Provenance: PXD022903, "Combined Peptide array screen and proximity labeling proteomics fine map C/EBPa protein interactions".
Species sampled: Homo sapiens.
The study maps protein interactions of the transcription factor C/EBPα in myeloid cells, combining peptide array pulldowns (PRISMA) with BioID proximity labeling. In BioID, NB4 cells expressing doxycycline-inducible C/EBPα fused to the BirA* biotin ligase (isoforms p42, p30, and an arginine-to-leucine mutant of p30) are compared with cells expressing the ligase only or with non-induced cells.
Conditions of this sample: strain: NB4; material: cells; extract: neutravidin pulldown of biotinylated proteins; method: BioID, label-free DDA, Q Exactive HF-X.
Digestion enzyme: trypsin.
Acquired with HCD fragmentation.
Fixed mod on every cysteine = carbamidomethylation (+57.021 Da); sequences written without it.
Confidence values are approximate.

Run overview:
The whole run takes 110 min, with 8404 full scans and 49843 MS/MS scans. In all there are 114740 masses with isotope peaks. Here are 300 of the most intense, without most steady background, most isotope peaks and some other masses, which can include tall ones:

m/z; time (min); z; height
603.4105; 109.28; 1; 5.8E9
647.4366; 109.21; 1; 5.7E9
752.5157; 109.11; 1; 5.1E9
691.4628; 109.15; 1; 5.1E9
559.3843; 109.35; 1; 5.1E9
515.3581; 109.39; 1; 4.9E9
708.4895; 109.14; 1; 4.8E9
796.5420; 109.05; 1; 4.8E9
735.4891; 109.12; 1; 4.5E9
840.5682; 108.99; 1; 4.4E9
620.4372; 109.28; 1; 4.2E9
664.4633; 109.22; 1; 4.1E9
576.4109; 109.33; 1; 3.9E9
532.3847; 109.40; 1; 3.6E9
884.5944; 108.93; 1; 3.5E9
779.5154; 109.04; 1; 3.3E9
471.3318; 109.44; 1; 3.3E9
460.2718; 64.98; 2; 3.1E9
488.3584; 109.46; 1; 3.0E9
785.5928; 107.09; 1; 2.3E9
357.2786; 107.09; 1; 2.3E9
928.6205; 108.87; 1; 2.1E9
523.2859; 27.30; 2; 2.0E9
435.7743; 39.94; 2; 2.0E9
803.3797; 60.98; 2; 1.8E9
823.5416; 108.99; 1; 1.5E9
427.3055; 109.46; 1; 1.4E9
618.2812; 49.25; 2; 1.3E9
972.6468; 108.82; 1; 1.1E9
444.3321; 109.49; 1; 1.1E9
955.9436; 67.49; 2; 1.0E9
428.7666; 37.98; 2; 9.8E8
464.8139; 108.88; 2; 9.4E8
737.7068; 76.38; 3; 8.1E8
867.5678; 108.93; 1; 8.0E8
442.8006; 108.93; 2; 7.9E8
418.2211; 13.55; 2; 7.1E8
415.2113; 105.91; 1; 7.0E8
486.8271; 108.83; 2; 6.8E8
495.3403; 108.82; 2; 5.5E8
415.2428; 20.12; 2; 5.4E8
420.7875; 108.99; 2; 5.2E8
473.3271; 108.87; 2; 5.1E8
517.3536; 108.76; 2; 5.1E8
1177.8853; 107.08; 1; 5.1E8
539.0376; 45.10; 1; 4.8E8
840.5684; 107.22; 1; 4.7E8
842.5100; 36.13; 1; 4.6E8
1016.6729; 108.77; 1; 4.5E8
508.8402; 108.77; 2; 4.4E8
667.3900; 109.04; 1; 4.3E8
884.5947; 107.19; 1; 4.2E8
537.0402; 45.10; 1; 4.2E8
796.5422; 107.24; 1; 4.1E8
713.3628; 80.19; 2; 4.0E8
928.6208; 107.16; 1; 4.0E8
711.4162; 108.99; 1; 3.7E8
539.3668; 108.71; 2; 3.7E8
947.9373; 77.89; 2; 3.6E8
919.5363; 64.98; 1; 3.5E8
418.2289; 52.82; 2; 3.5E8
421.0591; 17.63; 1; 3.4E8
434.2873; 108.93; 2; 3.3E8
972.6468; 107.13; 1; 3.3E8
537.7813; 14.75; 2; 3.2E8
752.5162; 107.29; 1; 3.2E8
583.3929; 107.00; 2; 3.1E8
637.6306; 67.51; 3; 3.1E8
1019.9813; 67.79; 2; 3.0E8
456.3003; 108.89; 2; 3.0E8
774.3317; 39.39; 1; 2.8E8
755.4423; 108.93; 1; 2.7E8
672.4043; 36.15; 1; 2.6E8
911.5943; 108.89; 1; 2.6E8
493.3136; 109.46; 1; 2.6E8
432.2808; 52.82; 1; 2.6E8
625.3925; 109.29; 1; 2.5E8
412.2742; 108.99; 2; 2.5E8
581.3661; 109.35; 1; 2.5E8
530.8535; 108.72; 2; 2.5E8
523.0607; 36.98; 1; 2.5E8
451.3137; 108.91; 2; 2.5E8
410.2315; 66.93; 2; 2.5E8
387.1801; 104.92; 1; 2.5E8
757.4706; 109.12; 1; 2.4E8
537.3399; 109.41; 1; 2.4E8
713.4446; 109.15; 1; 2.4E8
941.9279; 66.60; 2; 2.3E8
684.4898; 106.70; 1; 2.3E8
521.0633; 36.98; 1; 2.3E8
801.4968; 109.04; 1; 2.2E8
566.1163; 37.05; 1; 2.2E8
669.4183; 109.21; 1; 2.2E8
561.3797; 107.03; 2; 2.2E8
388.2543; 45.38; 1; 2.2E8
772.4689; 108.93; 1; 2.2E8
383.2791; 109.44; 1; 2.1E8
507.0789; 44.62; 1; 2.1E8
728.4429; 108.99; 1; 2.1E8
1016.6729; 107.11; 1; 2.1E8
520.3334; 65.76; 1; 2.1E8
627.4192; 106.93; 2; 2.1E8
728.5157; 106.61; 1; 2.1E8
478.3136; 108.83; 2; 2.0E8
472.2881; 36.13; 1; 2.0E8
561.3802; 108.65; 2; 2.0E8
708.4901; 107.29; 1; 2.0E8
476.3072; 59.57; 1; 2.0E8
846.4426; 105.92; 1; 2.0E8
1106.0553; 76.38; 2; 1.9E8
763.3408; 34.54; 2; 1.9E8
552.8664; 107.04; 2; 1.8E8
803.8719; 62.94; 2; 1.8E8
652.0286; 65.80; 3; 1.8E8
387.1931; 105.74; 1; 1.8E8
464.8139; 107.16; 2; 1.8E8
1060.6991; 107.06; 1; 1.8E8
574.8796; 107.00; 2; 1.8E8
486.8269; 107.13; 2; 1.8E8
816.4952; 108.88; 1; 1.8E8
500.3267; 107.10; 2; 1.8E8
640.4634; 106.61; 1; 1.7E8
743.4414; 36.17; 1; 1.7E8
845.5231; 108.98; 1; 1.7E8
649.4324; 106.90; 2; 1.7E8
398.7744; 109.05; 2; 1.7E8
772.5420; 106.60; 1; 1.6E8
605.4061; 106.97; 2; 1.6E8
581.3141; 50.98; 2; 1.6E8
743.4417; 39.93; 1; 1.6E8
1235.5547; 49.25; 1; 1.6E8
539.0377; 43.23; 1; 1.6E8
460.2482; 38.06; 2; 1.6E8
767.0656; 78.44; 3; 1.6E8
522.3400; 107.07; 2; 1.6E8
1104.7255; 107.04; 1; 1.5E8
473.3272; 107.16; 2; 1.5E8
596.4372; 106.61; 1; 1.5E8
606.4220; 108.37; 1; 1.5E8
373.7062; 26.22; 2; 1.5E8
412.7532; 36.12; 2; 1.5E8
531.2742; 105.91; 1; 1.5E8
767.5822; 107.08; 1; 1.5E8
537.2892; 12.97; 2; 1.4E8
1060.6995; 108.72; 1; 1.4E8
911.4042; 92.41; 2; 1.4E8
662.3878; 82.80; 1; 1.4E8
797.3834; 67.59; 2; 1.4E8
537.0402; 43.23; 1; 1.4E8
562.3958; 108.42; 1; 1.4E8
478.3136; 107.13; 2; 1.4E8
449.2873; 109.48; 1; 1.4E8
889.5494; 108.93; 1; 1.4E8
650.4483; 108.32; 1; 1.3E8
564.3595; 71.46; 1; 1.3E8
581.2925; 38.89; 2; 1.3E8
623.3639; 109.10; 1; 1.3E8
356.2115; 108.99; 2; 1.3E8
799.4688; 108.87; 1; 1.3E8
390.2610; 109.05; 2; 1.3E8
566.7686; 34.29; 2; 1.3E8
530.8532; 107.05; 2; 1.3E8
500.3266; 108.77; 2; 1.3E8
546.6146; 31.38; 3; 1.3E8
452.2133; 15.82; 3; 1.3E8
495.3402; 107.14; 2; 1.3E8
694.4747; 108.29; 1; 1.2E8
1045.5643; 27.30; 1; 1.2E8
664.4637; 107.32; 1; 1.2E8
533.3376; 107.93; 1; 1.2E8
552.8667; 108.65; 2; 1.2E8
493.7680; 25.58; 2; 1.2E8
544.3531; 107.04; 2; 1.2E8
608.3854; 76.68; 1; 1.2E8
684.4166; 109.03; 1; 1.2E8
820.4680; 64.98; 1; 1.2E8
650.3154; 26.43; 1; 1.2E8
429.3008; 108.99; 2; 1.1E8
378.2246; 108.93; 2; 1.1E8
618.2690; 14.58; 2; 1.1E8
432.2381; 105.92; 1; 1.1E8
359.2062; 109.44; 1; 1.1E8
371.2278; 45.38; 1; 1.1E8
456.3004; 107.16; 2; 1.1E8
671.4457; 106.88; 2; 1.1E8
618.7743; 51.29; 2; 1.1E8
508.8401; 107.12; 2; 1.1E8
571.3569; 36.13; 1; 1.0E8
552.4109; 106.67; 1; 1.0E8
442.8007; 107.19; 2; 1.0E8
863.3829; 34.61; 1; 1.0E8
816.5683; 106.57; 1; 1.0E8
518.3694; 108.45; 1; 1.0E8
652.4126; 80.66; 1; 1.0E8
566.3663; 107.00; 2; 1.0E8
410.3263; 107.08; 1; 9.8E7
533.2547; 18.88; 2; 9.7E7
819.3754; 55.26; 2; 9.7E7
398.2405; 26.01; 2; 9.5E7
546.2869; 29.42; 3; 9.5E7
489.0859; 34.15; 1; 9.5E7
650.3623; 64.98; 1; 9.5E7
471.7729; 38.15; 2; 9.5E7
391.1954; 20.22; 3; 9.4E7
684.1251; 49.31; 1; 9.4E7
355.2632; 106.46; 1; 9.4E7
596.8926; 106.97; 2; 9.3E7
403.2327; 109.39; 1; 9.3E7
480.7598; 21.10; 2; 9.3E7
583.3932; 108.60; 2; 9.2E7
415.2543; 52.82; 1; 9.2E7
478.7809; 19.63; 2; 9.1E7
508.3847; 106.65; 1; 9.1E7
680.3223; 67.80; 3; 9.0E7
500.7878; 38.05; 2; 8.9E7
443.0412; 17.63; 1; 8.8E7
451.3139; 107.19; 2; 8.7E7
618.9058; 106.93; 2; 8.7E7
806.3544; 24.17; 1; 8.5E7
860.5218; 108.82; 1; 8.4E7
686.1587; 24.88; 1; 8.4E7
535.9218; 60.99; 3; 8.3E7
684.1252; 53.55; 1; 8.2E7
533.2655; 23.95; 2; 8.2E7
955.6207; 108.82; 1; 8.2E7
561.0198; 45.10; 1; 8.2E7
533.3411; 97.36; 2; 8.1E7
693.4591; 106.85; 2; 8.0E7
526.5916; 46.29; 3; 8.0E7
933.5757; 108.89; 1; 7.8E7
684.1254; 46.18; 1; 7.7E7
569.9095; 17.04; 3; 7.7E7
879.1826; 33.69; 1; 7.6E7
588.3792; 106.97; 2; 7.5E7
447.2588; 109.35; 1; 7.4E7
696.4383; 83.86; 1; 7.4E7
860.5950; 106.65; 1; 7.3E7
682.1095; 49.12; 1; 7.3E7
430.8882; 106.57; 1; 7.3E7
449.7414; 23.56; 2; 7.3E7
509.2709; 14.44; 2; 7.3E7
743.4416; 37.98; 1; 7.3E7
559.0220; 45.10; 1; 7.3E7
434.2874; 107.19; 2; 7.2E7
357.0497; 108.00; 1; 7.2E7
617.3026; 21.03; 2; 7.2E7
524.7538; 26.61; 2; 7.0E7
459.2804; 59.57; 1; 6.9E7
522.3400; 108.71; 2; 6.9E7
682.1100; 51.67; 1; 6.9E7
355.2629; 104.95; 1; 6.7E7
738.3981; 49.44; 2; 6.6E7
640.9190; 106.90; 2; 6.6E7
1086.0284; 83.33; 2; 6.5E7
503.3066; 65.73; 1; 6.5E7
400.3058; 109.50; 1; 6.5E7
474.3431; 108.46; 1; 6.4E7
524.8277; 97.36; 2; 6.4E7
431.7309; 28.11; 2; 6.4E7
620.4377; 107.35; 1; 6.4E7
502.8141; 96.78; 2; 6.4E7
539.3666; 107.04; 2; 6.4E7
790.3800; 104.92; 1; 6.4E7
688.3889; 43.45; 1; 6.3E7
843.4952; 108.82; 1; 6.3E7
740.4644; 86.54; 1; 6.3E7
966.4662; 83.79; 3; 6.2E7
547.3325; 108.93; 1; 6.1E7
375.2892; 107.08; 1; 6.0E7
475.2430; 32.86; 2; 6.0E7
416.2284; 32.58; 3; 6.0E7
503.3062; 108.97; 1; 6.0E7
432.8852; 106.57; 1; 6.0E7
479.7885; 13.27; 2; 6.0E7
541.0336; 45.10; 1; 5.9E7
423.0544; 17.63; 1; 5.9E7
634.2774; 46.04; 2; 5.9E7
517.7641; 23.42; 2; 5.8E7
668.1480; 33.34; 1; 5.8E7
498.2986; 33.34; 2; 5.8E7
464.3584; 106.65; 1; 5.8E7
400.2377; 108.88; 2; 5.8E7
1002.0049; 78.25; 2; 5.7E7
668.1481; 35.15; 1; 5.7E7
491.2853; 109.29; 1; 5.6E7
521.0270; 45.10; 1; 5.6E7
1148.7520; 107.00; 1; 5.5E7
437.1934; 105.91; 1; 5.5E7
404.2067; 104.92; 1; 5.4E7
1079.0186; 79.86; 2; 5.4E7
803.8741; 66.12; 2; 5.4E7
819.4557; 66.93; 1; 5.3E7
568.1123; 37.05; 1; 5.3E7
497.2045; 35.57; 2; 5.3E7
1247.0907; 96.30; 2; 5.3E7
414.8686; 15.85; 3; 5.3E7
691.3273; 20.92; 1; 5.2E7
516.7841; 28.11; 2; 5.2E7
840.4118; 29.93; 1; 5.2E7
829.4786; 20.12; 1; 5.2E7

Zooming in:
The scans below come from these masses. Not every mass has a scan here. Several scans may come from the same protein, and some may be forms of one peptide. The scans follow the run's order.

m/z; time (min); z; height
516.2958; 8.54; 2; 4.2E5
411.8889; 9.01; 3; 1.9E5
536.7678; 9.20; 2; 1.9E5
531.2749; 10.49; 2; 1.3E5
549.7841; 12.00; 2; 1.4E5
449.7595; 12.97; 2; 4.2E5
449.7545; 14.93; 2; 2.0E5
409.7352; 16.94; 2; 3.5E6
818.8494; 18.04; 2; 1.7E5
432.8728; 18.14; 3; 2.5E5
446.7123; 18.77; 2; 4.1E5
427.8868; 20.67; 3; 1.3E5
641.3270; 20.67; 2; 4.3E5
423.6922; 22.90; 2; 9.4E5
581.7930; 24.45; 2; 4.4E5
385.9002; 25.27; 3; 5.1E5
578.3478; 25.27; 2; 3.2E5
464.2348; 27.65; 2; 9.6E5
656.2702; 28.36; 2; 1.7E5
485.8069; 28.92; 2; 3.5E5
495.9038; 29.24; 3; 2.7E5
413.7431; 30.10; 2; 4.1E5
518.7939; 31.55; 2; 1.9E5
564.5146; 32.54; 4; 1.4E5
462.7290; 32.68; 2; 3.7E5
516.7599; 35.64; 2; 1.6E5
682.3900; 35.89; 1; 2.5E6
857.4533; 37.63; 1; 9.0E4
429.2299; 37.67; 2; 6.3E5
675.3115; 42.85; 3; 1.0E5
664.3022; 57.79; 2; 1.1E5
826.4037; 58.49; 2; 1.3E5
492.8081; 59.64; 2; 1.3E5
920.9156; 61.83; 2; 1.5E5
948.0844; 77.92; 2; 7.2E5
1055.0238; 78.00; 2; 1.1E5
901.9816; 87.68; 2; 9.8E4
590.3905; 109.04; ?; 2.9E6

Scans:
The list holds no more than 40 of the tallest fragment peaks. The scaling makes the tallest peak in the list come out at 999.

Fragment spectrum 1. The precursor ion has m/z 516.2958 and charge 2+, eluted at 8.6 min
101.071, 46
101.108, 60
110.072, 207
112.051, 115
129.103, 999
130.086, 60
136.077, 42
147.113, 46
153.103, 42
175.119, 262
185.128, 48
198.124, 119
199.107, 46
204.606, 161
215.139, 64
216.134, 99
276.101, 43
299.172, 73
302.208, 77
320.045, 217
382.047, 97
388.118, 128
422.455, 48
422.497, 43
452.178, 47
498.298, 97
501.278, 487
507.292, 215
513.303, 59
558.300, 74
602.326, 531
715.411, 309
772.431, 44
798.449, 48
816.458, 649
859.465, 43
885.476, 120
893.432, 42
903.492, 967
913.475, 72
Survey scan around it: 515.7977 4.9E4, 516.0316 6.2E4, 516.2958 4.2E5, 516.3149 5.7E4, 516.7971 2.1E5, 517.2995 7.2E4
Peptide call: KSTLTPTQR
Confidence: 0.99
Competing matches: none
Ion assignments: 903.492 -> y8+ | 816.458 -> y7+ | 602.326 -> y5+ | 501.278 -> y4+ | 715.411 -> y6+ | 175.119 -> y1+ | 507.292 -> precursor-H2O++ | 885.476 -> y8-H2O+ | 198.124 -> b2-H2O+ | 216.134 -> b2+ | 299.172 -> b3-H2O+ | 215.139 -> int TL | 101.108 -> a1+ | 513.303 -> b5-H2O+ | 798.449 -> y7-H2O+ | 101.071 -> immonium Q | 199.107 -> b2-NH3+

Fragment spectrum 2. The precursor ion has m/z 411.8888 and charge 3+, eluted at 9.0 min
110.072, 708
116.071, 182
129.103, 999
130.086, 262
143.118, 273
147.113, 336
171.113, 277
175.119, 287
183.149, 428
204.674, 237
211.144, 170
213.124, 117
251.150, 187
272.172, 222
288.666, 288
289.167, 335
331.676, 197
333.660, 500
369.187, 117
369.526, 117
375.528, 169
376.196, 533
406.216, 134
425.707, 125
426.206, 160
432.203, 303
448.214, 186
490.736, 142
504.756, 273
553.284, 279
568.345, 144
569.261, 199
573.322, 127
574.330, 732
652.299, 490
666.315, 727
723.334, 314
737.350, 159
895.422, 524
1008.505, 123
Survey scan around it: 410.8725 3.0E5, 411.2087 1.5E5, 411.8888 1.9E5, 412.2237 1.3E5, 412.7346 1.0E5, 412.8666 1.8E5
Peptide call: KPLGTAPHCPR
Confidence: 0.99
Competing matches: none
Ion assignments: 666.315 -> y5+ | 110.072 -> immonium H | 895.422 -> y8+ | 333.660 -> y5++ | 432.203 -> y3+ | 175.119 -> y1+ | 553.284 -> y10++ | 504.756 -> y9++ | 272.172 -> y2+ | 569.261 -> y4+ | 448.214 -> y8++ | 737.350 -> y6+ | 568.345 -> b6+ | 406.216 -> precursor-NH3+++ | 1008.505 -> y9+

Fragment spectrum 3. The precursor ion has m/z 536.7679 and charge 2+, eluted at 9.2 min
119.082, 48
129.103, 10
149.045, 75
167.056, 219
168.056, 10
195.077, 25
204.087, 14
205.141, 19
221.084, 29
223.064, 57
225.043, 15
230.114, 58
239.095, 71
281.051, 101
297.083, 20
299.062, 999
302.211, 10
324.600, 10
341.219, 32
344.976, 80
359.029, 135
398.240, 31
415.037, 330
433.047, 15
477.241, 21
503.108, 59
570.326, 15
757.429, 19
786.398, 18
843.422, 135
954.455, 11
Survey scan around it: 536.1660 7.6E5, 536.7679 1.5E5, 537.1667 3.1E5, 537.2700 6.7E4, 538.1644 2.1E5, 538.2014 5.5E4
Peptide call: TQGSETAGPPK
Confidence: 0.90
Competing matches: none
Ion assignments: 843.422 -> y9+ | 230.114 -> b2+ | 341.219 -> y3+ | 398.240 -> y4+ | 477.241 -> y10-H2O++ | 786.398 -> y8+ | 570.326 -> y6+ | 954.455 -> y10-NH3+ | 129.103 -> y1-H2O+

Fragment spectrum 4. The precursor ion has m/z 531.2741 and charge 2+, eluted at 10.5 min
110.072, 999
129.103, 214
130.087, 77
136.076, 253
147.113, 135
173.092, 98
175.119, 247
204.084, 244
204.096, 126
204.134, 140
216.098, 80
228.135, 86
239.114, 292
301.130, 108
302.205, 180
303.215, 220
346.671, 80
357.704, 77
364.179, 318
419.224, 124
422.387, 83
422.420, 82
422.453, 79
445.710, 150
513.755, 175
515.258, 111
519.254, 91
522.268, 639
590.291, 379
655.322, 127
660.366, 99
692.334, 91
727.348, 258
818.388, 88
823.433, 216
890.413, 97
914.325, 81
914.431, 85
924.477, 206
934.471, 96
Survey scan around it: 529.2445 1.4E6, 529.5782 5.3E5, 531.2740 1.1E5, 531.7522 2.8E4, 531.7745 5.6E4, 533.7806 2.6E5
Peptide call: HTYLQTNGK
Confidence: 0.99
Competing matches: none
Ion assignments: 110.072 -> immonium H | 522.268 -> precursor-H2O++ | 239.114 -> b2+ | 136.076 -> immonium Y | 823.433 -> y7+ | 129.103 -> y1-H2O+ | 924.477 -> y8+ | 204.134 -> y2+ | 147.113 -> y1+ | 419.224 -> y4+ | 515.258 -> b4+ | 660.366 -> y6+ | 216.098 -> int TN | 130.087 -> y1-NH3+

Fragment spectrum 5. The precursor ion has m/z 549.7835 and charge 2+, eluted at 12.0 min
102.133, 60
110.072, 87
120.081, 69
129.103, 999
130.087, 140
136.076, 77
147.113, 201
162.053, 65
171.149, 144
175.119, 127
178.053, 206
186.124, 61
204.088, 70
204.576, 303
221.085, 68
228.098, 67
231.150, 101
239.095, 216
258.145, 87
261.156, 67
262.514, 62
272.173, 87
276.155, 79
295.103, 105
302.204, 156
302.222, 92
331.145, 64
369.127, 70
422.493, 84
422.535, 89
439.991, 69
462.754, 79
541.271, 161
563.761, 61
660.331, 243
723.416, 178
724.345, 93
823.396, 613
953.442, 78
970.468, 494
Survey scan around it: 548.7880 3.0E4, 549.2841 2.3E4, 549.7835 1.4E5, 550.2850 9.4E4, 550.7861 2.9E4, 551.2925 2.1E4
Peptide call: KFYGNNVEK
Confidence: 0.99
Competing matches: none
Ion assignments: 129.103 -> y1-H2O+ | 823.396 -> b7+ | 970.468 -> y8+ | 660.331 -> y6+ | 147.113 -> y1+ | 541.271 -> precursor-NH3++ | 130.087 -> y1-NH3+ | 724.345 -> b6+ | 258.145 -> y2-H2O+ | 276.155 -> y2+ | 953.442 -> y8-NH3+ | 136.076 -> immonium Y | 120.081 -> immonium F

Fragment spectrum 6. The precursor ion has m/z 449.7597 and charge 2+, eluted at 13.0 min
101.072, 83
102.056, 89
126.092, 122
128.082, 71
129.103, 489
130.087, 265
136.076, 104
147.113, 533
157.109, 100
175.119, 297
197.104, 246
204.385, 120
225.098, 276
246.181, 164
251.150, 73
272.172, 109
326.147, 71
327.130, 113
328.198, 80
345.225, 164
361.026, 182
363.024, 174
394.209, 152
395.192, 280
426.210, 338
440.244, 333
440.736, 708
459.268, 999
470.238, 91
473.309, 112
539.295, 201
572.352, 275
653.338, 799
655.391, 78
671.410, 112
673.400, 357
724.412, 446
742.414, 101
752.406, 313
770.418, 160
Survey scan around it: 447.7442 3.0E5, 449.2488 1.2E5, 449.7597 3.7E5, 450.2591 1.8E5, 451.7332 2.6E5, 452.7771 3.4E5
Peptide call: RPGDLNVK
Confidence: 0.99
Competing matches: none
Ion assignments: 653.338 -> b6+ | 147.113 -> y1+ | 129.103 -> y1-H2O+ | 724.412 -> a7+ | 426.210 -> b4+ | 752.406 -> b7+ | 130.087 -> y1-NH3+ | 539.295 -> b5+ | 246.181 -> y2+ | 473.309 -> y4+ | 742.414 -> y7+

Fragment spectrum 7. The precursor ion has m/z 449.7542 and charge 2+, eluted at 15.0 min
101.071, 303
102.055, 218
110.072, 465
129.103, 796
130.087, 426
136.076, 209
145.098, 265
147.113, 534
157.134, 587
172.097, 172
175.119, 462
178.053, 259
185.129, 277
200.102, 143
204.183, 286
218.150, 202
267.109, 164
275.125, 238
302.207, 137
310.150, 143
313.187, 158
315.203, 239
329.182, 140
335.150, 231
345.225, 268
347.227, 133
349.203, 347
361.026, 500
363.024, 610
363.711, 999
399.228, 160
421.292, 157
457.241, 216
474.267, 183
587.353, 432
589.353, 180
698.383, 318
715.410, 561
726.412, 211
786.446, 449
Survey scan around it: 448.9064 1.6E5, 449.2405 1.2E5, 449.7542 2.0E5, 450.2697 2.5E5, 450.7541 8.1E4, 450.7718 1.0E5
Peptide call: TAHEISLK
Confidence: 0.99
Competing matches: none
Ion assignments: 363.711 -> y6++ | 129.103 -> y1-H2O+ | 147.113 -> y1+ | 110.072 -> immonium H | 130.087 -> y1-NH3+ | 145.098 -> a2+ | 102.055 -> immonium E | 726.412 -> y6+ | 589.353 -> y5+ | 399.228 -> y7++ | 310.150 -> b3+ | 347.227 -> y3+
Looks chimeric with: LAQIQQAK, 2+, precursor 450.27. Ions: 185.129 -> b2+ | 218.150 -> y2+ | 313.187 -> b3+ | 474.267 -> y4+ | 587.353 -> y5+ | 715.410 -> y6+ | 786.446 -> y7+

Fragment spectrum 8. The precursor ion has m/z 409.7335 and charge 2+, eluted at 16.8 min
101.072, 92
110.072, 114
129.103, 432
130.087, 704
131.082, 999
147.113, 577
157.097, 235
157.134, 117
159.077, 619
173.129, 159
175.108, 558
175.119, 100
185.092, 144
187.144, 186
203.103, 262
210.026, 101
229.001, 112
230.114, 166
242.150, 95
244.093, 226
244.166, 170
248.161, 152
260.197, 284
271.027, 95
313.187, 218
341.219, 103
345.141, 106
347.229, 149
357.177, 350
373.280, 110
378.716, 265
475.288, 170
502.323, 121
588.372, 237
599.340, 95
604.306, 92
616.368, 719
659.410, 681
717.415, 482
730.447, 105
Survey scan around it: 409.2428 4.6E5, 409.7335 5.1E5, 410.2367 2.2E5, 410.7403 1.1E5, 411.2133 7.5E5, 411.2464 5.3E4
Peptide call: TTNEIIK
Confidence: 0.99
Competing matches: none
Ion assignments: 616.368 -> y5+ | 130.087 -> y1-NH3+ | 147.113 -> y1+ | 175.108 -> a2+ | 717.415 -> y6+ | 129.103 -> y1-H2O+ | 357.177 -> int NEI | 260.197 -> y2+ | 203.103 -> b2+ | 185.092 -> b2-H2O+ | 502.323 -> y4+ | 373.280 -> y3+ | 345.141 -> int TNE | 599.340 -> y5-NH3+

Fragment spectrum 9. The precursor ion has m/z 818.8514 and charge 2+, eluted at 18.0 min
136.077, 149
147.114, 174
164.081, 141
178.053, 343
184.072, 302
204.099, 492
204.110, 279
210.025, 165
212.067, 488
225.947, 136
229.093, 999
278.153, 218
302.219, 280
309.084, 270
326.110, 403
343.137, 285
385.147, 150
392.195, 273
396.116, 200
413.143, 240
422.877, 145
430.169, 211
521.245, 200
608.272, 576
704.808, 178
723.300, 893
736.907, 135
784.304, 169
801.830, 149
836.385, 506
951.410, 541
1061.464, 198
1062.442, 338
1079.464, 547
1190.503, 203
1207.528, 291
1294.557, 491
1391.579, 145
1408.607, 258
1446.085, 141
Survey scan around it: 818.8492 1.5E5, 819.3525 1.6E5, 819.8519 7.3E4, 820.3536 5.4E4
Peptide call: NNNSQQDIDSENMK
Confidence: 0.99
Competing matches: none
Ion assignments: 229.093 -> b2+ | 723.300 -> y6+ | 608.272 -> y5+ | 1079.464 -> y9+ | 951.410 -> y8+ | 836.385 -> y7+ | 1294.557 -> y11+ | 212.067 -> b2-NH3+ | 326.110 -> b3-NH3+ | 1062.442 -> y9-NH3+ | 1207.528 -> y10+ | 343.137 -> b3+ | 392.195 -> y3+ | 1408.607 -> y12+ | 413.143 -> b4-NH3+ | 278.153 -> y2+ | 430.169 -> b4+ | 1190.503 -> y10-NH3+ | 521.245 -> y4+ | 1061.464 -> y9-H2O+ | 704.808 -> y12++ | 147.114 -> y1+ | 1391.579 -> y12-NH3+

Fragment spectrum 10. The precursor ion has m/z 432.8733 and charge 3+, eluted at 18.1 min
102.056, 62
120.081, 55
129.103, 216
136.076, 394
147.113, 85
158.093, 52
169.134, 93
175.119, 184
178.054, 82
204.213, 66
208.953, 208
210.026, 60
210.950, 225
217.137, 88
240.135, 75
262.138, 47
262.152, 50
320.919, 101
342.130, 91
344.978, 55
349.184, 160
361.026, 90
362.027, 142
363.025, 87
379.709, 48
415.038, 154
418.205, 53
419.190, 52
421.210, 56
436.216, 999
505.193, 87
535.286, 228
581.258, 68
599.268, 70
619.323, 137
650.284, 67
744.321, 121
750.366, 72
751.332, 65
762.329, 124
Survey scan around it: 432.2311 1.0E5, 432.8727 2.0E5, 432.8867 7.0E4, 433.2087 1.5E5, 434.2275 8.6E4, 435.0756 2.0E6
Peptide call: EKPDEYVSSSR
Confidence: 0.99
Competing matches: none
Ion assignments: 436.216 -> y4+ | 136.076 -> immonium Y | 535.286 -> y5+ | 175.119 -> y1+ | 349.184 -> y3+ | 762.329 -> b6+ | 744.321 -> b6-H2O+ | 342.130 -> int PDE | 505.193 -> int PDEY | 240.135 -> b2-H2O+ | 599.268 -> b5+ | 581.258 -> b5-H2O+ | 102.056 -> a1+ | 418.205 -> y4-H2O+ | 419.190 -> y4-NH3+ | 158.093 -> y1-NH3+ | 262.152 -> y2+

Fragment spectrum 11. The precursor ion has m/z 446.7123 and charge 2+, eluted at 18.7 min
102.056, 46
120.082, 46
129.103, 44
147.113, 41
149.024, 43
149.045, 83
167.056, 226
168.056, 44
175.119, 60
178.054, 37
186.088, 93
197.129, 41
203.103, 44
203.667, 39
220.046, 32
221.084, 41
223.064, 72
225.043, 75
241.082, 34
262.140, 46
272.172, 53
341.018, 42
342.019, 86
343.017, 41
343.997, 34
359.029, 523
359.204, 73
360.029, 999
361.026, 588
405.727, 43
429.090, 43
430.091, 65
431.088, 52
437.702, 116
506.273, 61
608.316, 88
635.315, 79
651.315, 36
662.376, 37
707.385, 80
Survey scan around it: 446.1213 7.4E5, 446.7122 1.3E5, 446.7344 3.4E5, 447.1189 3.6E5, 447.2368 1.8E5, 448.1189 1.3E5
Peptide call: QEEFSPR
Confidence: 0.90
Competing matches: none
Ion assignments: 437.702 -> precursor-H2O++ | 635.315 -> y5+ | 359.204 -> y3+ | 506.273 -> y4+ | 175.119 -> y1+ | 272.172 -> y2+ | 120.082 -> immonium F | 102.056 -> immonium E | 241.082 -> b2-NH3+

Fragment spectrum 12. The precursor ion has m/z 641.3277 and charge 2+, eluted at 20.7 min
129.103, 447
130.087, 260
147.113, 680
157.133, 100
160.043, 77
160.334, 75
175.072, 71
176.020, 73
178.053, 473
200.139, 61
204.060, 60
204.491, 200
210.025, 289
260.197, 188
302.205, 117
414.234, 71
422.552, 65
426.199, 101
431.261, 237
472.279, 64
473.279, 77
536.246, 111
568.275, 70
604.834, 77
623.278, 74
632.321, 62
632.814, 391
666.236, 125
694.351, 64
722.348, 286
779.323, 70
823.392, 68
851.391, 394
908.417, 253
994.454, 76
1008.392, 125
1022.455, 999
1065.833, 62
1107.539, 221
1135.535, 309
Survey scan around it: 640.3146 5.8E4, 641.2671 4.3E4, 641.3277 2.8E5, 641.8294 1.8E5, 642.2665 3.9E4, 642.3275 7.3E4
Peptide call: RSYESVEGNIK
Confidence: 0.99
Competing matches: none
Ion assignments: 1022.455 -> b9+ | 147.113 -> y1+ | 129.103 -> y1-H2O+ | 851.391 -> b7+ | 632.814 -> precursor-NH3++ | 1135.535 -> b10+ | 722.348 -> b6+ | 130.087 -> y1-NH3+ | 908.417 -> b8+ | 431.261 -> y4+ | 1107.539 -> y10-H2O+ | 260.197 -> y2+ | 536.246 -> b4+ | 426.199 -> b7++ | 994.454 -> a9+ | 623.278 -> b5+ | 414.234 -> y4-NH3+ | 568.275 -> b10++ | 823.392 -> a7+ | 694.351 -> a6+ | 632.321 -> precursor-H2O++

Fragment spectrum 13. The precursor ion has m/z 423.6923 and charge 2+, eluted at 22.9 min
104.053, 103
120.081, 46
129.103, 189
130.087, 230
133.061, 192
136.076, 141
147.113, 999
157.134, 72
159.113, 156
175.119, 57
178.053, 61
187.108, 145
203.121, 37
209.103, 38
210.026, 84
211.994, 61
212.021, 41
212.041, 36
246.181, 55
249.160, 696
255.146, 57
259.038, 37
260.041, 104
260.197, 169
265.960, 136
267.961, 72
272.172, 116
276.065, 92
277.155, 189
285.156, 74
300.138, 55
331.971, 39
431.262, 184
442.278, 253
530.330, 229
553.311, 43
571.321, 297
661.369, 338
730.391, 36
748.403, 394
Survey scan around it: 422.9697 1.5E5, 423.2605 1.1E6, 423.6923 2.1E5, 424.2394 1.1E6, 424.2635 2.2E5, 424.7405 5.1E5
Peptide call: DCEGLPR
Confidence: 0.99
Competing matches: none
Ion assignments: 571.321 -> y5+ | 442.278 -> y4+ | 277.155 -> y5-H2O++ | 272.172 -> y2+ | 276.065 -> b2+ | 175.119 -> y1+ | 255.146 -> y2-NH3+ | 553.311 -> y5-H2O+
Looks chimeric with: VSMVGQVK, 2+, precursor 424.24. Ions: 147.113 -> y1+ | 187.108 -> b2+ | 246.181 -> y2+ | 431.262 -> y4+ | 530.330 -> y5+ | 661.369 -> y6+ | 748.403 -> y7+

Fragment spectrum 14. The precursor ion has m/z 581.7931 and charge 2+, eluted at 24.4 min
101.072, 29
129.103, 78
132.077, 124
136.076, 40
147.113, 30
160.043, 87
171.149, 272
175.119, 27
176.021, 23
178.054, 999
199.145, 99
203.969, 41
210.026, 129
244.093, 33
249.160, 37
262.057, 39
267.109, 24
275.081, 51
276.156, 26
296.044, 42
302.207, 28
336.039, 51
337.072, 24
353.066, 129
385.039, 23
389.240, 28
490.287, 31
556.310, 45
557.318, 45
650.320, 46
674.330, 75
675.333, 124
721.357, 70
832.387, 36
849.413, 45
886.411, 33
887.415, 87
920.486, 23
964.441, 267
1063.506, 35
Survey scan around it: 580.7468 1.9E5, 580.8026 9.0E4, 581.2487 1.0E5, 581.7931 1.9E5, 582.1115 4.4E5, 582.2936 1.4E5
Peptide call: VVDQACTLEK
Confidence: 0.99
Competing matches: none
Ion assignments: 171.149 -> a2+ | 964.441 -> y8+ | 199.145 -> b2+ | 129.103 -> y1-H2O+ | 721.357 -> y6+ | 650.320 -> y5+ | 849.413 -> y7+ | 832.387 -> y7-NH3+ | 1063.506 -> y9+ | 490.287 -> y4+ | 147.113 -> y1+ | 101.072 -> immonium Q | 389.240 -> y3+ | 276.156 -> y2+

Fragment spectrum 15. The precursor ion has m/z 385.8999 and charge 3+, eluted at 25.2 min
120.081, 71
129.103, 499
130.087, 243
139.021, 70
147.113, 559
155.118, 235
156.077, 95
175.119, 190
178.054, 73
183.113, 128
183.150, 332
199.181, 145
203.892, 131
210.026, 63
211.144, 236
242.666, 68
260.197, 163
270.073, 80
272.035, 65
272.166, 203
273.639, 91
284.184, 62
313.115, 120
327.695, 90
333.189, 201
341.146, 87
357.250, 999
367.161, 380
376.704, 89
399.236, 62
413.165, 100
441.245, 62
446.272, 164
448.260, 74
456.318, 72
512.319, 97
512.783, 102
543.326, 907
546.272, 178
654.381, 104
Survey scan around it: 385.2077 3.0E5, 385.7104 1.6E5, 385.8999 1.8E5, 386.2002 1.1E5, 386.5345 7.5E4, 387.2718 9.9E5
Peptide call: VKGNLTPLTGR
Confidence: 0.99
Competing matches: none
Ion assignments: 543.326 -> y5+ | 211.144 -> b2-NH3+ | 272.166 -> y5++ | 333.189 -> y3+ | 175.119 -> y1+ | 446.272 -> y4+ | 512.319 -> b5+ | 399.236 -> b4+

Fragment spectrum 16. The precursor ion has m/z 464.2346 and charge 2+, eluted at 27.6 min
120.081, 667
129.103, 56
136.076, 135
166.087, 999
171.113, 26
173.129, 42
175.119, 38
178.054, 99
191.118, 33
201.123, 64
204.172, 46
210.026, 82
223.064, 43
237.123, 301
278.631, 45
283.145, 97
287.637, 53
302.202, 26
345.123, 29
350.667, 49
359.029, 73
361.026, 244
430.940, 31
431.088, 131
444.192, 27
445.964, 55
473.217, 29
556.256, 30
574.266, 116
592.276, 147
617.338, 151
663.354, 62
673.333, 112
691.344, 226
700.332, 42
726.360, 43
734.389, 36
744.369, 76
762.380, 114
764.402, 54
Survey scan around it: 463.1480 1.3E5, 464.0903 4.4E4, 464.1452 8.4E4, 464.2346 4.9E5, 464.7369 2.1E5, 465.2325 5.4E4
Peptide call: KTCTTVAF
Confidence: 0.55
Competing matches: anything else, probability 0.45
Ion assignments: 166.087 -> y1+ | 120.081 -> immonium F | 237.123 -> y2+ | 691.344 -> b6+ | 592.276 -> b5+ | 574.266 -> b5-H2O+ | 762.380 -> b7+ | 673.333 -> b6-H2O+ | 744.369 -> b7-H2O+ | 201.123 -> int TV | 663.354 -> a6+ | 287.637 -> b5-H2O++ | 173.129 -> int TV-CO | 734.389 -> a7+ | 473.217 -> b4-H2O+ | 171.113 -> int VA

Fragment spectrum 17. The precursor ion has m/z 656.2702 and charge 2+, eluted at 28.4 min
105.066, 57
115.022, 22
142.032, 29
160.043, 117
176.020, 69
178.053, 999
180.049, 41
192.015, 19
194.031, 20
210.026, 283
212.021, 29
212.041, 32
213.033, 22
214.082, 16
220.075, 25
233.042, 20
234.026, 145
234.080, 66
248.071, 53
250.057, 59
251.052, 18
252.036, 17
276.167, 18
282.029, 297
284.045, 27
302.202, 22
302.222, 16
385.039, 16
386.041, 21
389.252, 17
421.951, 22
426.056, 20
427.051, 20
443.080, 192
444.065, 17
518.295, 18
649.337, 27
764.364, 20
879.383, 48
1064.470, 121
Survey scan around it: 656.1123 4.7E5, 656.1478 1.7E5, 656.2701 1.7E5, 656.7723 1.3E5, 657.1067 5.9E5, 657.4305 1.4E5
Peptide call: SCGQDDMEITR
Confidence: 0.90
Competing matches: none
Ion assignments: 1064.470 -> y9+ | 248.071 -> b2+ | 879.383 -> y7+ | 649.337 -> y5+ | 220.075 -> a2+ | 764.364 -> y6+ | 518.295 -> y4+ | 276.167 -> y2+ | 389.252 -> y3+

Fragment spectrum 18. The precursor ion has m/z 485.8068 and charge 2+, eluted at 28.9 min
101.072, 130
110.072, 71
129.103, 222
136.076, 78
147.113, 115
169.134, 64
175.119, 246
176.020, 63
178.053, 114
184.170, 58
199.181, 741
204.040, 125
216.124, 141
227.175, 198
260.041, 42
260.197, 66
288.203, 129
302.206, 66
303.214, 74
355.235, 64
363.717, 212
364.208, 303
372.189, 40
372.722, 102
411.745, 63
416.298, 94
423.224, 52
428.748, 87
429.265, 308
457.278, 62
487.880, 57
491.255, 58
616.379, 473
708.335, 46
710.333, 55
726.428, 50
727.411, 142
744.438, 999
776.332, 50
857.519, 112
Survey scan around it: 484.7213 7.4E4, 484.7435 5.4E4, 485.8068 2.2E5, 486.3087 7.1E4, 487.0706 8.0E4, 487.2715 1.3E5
Peptide call: LLQEALKR
Confidence: 0.99
Competing matches: none
Ion assignments: 744.438 -> y6+ | 199.181 -> a2+ | 616.379 -> y5+ | 429.265 -> y7++ | 364.208 -> y6-NH3++ | 175.119 -> y1+ | 363.717 -> y6-H2O++ | 227.175 -> b2+ | 727.411 -> y6-NH3+ | 101.072 -> immonium Q | 857.519 -> y7+ | 372.722 -> y6++ | 416.298 -> y3+ | 303.214 -> y2+ | 355.235 -> b3+ | 726.428 -> y6-H2O+

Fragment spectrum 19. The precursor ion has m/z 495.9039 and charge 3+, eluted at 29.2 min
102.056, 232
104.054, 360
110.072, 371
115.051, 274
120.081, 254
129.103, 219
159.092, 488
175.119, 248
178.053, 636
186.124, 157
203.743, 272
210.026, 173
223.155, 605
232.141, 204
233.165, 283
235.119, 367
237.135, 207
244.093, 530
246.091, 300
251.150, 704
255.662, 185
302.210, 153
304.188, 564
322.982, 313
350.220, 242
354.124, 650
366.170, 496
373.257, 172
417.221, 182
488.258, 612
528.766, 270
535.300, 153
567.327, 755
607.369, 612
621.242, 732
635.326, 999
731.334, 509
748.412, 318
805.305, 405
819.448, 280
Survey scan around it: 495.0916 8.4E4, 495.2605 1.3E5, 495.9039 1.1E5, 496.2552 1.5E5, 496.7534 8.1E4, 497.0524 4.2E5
Peptide call: MNVNCNSVPHVSK
Confidence: 0.60
Competing matches: anything else, probability 0.40
Ion assignments: 567.327 -> y5+ | 110.072 -> immonium H | 104.054 -> immonium M | 246.091 -> b2+ | 129.103 -> y1-H2O+

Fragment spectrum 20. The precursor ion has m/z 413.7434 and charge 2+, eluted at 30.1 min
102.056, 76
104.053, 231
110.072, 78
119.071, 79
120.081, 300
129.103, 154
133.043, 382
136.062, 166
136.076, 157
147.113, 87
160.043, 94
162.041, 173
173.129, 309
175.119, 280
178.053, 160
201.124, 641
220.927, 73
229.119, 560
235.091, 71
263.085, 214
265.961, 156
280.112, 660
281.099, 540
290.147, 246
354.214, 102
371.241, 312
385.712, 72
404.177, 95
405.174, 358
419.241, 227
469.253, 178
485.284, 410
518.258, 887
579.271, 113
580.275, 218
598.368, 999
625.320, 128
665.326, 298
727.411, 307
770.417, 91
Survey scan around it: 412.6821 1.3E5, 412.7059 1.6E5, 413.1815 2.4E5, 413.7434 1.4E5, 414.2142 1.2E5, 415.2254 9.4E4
Peptide call: VEINPVR
Confidence: 0.99
Competing matches: none
Ion assignments: 598.368 -> y5+ | 201.124 -> a2+ | 229.119 -> b2+ | 485.284 -> y4+ | 371.241 -> y3+ | 727.411 -> y6+ | 175.119 -> y1+ | 354.214 -> y3-NH3+ | 102.056 -> immonium E

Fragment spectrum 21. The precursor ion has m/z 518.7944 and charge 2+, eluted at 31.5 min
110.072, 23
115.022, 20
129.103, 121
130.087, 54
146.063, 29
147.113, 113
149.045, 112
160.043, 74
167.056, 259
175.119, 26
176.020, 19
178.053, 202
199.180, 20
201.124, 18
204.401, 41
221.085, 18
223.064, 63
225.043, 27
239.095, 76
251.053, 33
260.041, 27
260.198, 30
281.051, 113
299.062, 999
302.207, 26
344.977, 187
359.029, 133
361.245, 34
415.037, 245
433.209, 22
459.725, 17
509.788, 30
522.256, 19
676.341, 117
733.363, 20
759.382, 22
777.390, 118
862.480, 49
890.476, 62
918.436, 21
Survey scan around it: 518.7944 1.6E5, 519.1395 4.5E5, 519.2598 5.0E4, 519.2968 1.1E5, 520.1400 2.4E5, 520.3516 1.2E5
Peptide call: RVSFADTIK
Confidence: 0.90
Competing matches: none
Ion assignments: 129.103 -> y1-H2O+ | 777.390 -> b7+ | 676.341 -> b6+ | 147.113 -> y1+ | 890.476 -> b8+ | 130.087 -> y1-NH3+ | 862.480 -> a8+ | 361.245 -> y3+ | 509.788 -> precursor-H2O++ | 260.198 -> y2+ | 759.382 -> b7-H2O+

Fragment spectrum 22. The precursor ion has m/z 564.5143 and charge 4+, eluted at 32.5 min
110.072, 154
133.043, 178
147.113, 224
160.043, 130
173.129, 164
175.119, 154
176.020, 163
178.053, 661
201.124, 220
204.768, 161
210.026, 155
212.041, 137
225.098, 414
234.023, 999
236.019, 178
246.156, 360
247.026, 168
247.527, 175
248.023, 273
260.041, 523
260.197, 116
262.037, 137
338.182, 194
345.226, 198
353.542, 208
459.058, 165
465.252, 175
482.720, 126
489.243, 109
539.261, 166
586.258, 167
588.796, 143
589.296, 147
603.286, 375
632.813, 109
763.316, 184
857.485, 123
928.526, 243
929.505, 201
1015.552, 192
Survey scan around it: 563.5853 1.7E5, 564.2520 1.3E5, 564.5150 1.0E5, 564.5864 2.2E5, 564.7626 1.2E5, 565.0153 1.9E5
Peptide call: SHIMGAETHIVSQTCNQDAR
Confidence: 0.99
Competing matches: none
Ion assignments: 225.098 -> b2+ | 603.286 -> y5+ | 246.156 -> y2+ | 338.182 -> b3+ | 763.316 -> y6+ | 133.043 -> immonium C(cam) | 586.258 -> y5-NH3+ | 539.261 -> b10++ | 175.119 -> y1+ | 110.072 -> immonium H | 589.296 -> b11++ iso1 | 588.796 -> b11++ | 482.720 -> b9++ | 489.243 -> y4+

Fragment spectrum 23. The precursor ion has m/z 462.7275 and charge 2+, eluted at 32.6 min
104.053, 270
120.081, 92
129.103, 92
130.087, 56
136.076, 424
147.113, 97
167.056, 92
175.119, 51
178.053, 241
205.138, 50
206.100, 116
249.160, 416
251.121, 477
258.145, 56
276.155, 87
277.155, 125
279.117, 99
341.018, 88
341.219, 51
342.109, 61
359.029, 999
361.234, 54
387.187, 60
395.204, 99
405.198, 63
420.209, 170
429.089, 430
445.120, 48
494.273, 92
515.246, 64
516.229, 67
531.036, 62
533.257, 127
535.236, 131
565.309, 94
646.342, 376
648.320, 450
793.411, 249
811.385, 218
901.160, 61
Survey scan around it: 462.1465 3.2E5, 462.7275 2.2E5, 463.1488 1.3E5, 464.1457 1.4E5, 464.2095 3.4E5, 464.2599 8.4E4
Peptide call: MFIQEEK
Confidence: 0.99
Competing matches: none
Ion assignments: 251.121 -> a2+ | 646.342 -> y5+ | 104.053 -> immonium M | 793.411 -> y6+ | 533.257 -> y4+ | 279.117 -> b2+ | 147.113 -> y1+ | 120.081 -> immonium F | 129.103 -> y1-H2O+ | 276.155 -> y2+ | 516.229 -> y4-NH3+ | 515.246 -> y4-H2O+ | 405.198 -> y3+ | 387.187 -> y3-H2O+ | 130.087 -> y1-NH3+ | 258.145 -> y2-H2O+

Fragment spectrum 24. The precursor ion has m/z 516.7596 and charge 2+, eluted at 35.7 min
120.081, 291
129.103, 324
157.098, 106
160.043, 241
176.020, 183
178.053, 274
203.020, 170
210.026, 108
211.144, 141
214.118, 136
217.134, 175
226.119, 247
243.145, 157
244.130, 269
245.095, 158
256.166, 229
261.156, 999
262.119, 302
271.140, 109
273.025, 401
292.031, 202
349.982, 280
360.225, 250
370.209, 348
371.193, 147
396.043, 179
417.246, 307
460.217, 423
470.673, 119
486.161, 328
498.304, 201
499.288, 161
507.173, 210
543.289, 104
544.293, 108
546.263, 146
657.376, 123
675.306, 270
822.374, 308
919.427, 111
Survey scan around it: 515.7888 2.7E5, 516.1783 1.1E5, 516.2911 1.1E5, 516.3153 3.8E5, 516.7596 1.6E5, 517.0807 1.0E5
Peptide call: IPFEEANGR
Confidence: 0.99
Competing matches: none
Ion assignments: 460.217 -> y8++ | 822.374 -> y7+ | 120.081 -> immonium F | 675.306 -> y6+ | 546.263 -> y5+ | 211.144 -> b2+ | 919.427 -> y8+

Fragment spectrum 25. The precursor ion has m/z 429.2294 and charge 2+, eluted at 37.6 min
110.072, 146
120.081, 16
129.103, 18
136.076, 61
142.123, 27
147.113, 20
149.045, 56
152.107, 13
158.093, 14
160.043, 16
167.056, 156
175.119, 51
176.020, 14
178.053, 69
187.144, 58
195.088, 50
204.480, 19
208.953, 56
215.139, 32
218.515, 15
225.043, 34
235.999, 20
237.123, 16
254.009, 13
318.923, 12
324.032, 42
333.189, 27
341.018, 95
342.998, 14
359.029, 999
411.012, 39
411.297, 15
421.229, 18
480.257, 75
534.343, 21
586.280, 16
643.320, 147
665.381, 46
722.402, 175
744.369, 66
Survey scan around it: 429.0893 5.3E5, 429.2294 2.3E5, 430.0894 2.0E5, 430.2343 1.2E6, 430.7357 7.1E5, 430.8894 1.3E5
Peptide call: LTYFSAR
Confidence: 0.99
Competing matches: none
Ion assignments: 643.320 -> y5+ | 480.257 -> y4+ | 744.369 -> y6+ | 136.076 -> immonium Y | 187.144 -> a2+ | 175.119 -> y1+ | 215.139 -> b2+ | 333.189 -> y3+ | 120.081 -> immonium F | 158.093 -> y1-NH3+

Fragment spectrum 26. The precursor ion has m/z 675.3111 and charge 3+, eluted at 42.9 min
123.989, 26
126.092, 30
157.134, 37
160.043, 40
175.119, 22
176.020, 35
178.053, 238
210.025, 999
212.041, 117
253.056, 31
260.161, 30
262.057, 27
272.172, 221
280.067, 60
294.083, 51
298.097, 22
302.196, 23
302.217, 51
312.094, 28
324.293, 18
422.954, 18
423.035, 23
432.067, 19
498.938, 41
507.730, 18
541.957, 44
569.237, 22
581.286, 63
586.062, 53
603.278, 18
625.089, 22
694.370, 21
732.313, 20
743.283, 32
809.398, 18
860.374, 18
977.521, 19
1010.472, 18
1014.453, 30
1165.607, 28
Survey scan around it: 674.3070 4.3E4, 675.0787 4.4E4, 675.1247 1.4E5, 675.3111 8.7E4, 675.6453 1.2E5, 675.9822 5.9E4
Peptide call: HCIAVIDSNPGQEESDPR
Confidence: 0.99
Competing matches: none
Ion assignments: 272.172 -> y2+ | 581.286 -> b5+ | 1014.453 -> y9+ | 298.097 -> b2+ | 175.119 -> y1+ | 694.370 -> b6+ | 732.313 -> y6+ | 809.398 -> b7+ | 603.278 -> y5+ | 507.730 -> y9++ | 1010.472 -> b9+ | 860.374 -> y7+

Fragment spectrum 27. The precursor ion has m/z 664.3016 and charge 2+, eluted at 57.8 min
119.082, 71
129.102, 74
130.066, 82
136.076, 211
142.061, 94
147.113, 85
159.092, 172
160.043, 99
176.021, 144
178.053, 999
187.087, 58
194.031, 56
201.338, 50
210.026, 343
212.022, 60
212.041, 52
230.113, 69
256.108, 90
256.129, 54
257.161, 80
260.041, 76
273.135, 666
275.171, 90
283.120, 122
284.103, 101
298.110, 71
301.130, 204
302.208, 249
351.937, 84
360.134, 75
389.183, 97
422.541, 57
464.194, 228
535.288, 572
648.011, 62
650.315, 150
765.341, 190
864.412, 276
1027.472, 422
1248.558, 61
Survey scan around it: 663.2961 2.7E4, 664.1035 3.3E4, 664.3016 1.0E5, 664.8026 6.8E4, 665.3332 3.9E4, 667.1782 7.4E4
Peptide call: NWYVDDPYQK
Confidence: 0.99
Competing matches: none
Ion assignments: 273.135 -> a2+ | 535.288 -> y4+ | 1027.472 -> y8+ | 864.412 -> y7+ | 464.194 -> b3+ | 136.076 -> immonium Y | 301.130 -> b2+ | 765.341 -> y6+ | 159.092 -> immonium W | 650.315 -> y5+ | 283.120 -> b2-H2O+ | 284.103 -> b2-NH3+ | 389.183 -> int PYQ | 275.171 -> y2+ | 147.113 -> y1+ | 257.161 -> y2-H2O+ | 129.102 -> y1-H2O+

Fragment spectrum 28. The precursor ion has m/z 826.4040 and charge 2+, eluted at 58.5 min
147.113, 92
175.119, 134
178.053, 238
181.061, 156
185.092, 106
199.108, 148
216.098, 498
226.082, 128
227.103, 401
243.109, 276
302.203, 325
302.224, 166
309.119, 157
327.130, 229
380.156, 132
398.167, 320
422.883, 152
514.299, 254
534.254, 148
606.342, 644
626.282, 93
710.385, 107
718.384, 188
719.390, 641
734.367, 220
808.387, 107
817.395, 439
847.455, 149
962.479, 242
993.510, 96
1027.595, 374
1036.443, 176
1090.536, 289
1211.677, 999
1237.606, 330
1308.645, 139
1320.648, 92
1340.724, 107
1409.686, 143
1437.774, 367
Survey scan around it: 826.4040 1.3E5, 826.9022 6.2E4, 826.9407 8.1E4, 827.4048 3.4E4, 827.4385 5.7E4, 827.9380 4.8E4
Peptide call: QNTAFQDLSINSADK
Confidence: 0.99
Competing matches: none
Ion assignments: 817.395 -> precursor-H2O++ | 1237.606 -> y11+ | 398.167 -> b4-NH3+ | 1090.536 -> y10+ | 243.109 -> b2+ | 962.479 -> y9+ | 327.130 -> b3-NH3+ | 734.367 -> y7+ | 847.455 -> y8+ | 534.254 -> y5+ | 1409.686 -> y13+ | 1308.645 -> y12+ | 226.082 -> b2-NH3+ | 147.113 -> y1+
Looks chimeric with: SQPEPSPVLSQLSQR, 2+, precursor 826.94. Ions: 175.119 -> y1+ | 216.098 -> b2+ | 626.282 -> b6+ | 718.384 -> y6+ | 1027.595 -> y9+ | 1211.677 -> y11+ | 1340.724 -> y12+ | 1437.774 -> y13+

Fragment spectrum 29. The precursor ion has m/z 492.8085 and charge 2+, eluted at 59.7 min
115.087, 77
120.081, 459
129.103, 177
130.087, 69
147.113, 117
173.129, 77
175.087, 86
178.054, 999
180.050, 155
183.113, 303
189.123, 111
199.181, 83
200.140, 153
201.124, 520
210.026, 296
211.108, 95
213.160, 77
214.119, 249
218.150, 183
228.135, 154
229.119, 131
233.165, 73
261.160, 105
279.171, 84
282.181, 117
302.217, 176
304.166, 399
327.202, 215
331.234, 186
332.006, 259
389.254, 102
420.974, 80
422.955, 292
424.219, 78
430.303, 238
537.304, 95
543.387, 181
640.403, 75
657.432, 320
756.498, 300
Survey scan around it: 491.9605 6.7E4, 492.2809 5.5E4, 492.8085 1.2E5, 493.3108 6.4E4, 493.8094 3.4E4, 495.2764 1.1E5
Peptide call: EVVNIVLAK
Confidence: 0.99
Competing matches: none
Ion assignments: 201.124 -> a2+ | 657.432 -> y6+ | 756.498 -> y7+ | 430.303 -> y4+ | 327.202 -> int VNI | 331.234 -> y3+ | 218.150 -> y2+ | 543.387 -> y5+ | 129.103 -> y1-H2O+ | 200.140 -> y2-H2O+ | 229.119 -> b2+ | 147.113 -> y1+ | 211.108 -> b2-H2O+ | 537.304 -> b5-H2O+ | 424.219 -> b4-H2O+ | 640.403 -> y6-NH3+ | 130.087 -> y1-NH3+

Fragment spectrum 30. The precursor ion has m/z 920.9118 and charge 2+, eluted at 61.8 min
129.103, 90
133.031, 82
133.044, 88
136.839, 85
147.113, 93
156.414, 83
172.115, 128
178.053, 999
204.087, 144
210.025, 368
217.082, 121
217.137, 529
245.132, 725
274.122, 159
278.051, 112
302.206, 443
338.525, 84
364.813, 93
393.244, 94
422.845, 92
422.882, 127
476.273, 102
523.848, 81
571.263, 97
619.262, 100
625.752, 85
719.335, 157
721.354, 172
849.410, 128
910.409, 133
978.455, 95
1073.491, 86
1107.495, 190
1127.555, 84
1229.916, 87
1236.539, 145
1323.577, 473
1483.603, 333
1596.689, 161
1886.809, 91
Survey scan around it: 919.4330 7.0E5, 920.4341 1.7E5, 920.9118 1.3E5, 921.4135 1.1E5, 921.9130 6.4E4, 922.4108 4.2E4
Peptide call: MIICSEEEQNMDLTK
Confidence: 0.99
Competing matches: none
Ion assignments: 245.132 -> b2+ | 217.137 -> a2+ | 1323.577 -> y11+ | 1483.603 -> y12+ | 1107.495 -> y9+ | 721.354 -> y6+ | 1596.689 -> y13+ | 274.122 -> int IC | 1236.539 -> y10+ | 849.410 -> y7+ | 217.082 -> int SE | 476.273 -> y4+ | 978.455 -> y8+ | 147.113 -> y1+ | 129.103 -> y1-H2O+ | 133.044 -> immonium C(cam)

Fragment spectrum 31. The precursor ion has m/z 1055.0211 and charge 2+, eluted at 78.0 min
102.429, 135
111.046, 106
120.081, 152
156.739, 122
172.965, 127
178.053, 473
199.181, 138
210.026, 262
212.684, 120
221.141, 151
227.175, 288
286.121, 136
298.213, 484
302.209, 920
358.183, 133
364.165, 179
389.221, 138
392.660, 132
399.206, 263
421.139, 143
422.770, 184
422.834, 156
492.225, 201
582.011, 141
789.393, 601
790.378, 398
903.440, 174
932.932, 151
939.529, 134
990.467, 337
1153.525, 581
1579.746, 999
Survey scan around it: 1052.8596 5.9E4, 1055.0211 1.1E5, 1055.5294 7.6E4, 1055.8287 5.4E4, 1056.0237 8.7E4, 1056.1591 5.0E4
Peptide call: ILAMTPESIYSNPSIQGCK
Confidence: 0.99
Competing matches: none
Ion assignments: 1579.746 -> y14+ | 789.393 -> y7+ | 1153.525 -> y10+ | 298.213 -> b3+ | 790.378 -> y14++ | 990.467 -> y9+ | 227.175 -> b2+ | 492.225 -> y4+ | 364.165 -> y3+ | 903.440 -> y8+ | 932.932 -> y17-H2O++ | 199.181 -> a2+

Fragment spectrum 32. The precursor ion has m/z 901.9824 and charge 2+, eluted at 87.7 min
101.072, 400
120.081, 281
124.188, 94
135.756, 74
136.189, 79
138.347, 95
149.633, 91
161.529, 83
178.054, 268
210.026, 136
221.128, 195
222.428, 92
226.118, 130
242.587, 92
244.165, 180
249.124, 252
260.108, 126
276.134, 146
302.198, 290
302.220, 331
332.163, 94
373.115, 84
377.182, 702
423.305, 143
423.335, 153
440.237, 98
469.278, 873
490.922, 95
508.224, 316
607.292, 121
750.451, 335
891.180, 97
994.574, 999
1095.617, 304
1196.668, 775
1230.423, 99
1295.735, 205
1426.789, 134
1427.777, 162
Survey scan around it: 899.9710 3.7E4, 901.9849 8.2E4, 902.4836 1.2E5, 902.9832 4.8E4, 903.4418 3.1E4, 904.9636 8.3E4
Peptide call: TFQMVTTPFPALPQPK
Confidence: 0.99
Competing matches: none
Ion assignments: 994.574 -> y9+ | 469.278 -> y4+ | 1196.668 -> y11+ | 377.182 -> b3+ | 101.072 -> immonium Q | 750.451 -> y7+ | 508.224 -> b4+ | 1095.617 -> y10+ | 120.081 -> immonium F | 249.124 -> b2+ | 1295.735 -> y12+ | 221.128 -> a2+ | 244.165 -> y2+ | 276.134 -> int FQ | 1426.789 -> y13+ | 226.118 -> int PQ | 260.108 -> int QM | 607.292 -> b5+ | 332.163 -> int MVT

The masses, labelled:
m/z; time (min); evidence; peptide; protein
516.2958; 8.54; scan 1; KSTLTPTQR; NCOR1
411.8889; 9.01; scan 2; KPLGTAPHCPR; BICRA
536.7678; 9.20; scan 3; TQGSETAGPPK; SURF6
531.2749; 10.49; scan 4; HTYLQTNGK; SENP6
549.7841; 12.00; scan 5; KFYGNNVEK; SENP6
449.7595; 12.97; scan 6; RPGDLNVK; SMARCD2
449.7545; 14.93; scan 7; TAHEISLK; NCOR1
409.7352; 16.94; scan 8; TTNEIIK; KNL1
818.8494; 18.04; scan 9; NNNSQQDIDSENMK; BOD1L1
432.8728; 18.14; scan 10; EKPDEYVSSSR; BICRA
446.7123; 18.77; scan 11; QEEFSPR; NCOR1
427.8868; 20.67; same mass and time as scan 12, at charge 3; RSYESVEGNIK; NCOR1
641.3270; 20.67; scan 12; RSYESVEGNIK; NCOR1
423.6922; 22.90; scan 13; DCEGLPR; XRN2
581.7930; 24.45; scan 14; VVDQACTLEK; KNL1
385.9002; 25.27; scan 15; VKGNLTPLTGR; SURF6
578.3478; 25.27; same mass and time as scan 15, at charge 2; VKGNLTPLTGR; SURF6
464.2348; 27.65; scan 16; KTCTTVAF (uncertain); RPL7A, if the peptide is right
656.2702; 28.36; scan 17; SCGQDDMEITR; KNL1
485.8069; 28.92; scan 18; LLQEALKR; SURF6
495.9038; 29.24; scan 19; MNVNCNSVPHVSK (uncertain); KNL1, if the peptide is right
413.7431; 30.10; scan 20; VEINPVR; SENP6
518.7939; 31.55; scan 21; RVSFADTIK; KNL1
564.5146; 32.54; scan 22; SHIMGAETHIVSQTCNQDAR; KNL1
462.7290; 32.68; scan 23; MFIQEEK; BICRA
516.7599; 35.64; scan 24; IPFEEANGR; SENP6
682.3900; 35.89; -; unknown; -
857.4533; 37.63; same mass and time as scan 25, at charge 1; LTYFSAR; MRPL35
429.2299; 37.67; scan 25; LTYFSAR; MRPL35
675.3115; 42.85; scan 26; HCIAVIDSNPGQEESDPR; SENP6
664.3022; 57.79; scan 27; NWYVDDPYQK; MRPL35
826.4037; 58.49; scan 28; QNTAFQDLSINSADK; KNL1
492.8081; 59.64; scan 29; EVVNIVLAK; LRIF1
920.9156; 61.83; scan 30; MIICSEEEQNMDLTK; KNL1
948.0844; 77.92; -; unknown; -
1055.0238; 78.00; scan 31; ILAMTPESIYSNPSIQGCK; KNL1
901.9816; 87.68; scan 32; TFQMVTTPFPALPQPK; BICRA
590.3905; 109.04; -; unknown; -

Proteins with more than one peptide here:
- Scans 1, 7, 11 and 12: 4 peptides of Nuclear receptor corepressor 1 (NCOR1, O75376). These scans cover residues 1107-1113, 1237-1255 and 1518-1526 of its 2440 residues.
- Scans 2, 10, 23 and 32: 4 peptides of BRD4-interacting chromatin-remodeling complex-associated protein (BICRA, Q9NZM4). These scans cover residues 942-957, 1178-1184, 1196-1206 and 1374-1384 of its 1560 residues.
- Scans 3, 15 and 18: 3 peptides of Surfeit locus protein 6 (SURF6, O75683). These scans cover residues 35-45, 224-234 and 288-295 of its 361 residues.
- Scans 4, 5, 20, 24 and 26: 5 peptides of Sentrin-specific protease 6 (SENP6, Q9GZR1). These scans cover residues 170-176, 274-282, 296-304, 583-591 and 832-849 of its 1112 residues.
- Scans 8, 14, 17, 21, 22, 28, 30 and 31: 8 peptides of Outer kinetochore KNL1 complex subunit KNL1 (KNL1, Q8NG31). These scans cover residues 58-66, 394-408, 414-452, 778-792, 1146-1156, 1266-1272 and 1286-1295 of its 2342 residues. Scan 19 may belong here too.
- Scans 25 and 27: 2 peptides of Large ribosomal subunit protein bL35m (MRPL35, Q9NZE8). These scans cover residues 94-100 and 170-179 of its 188 residues.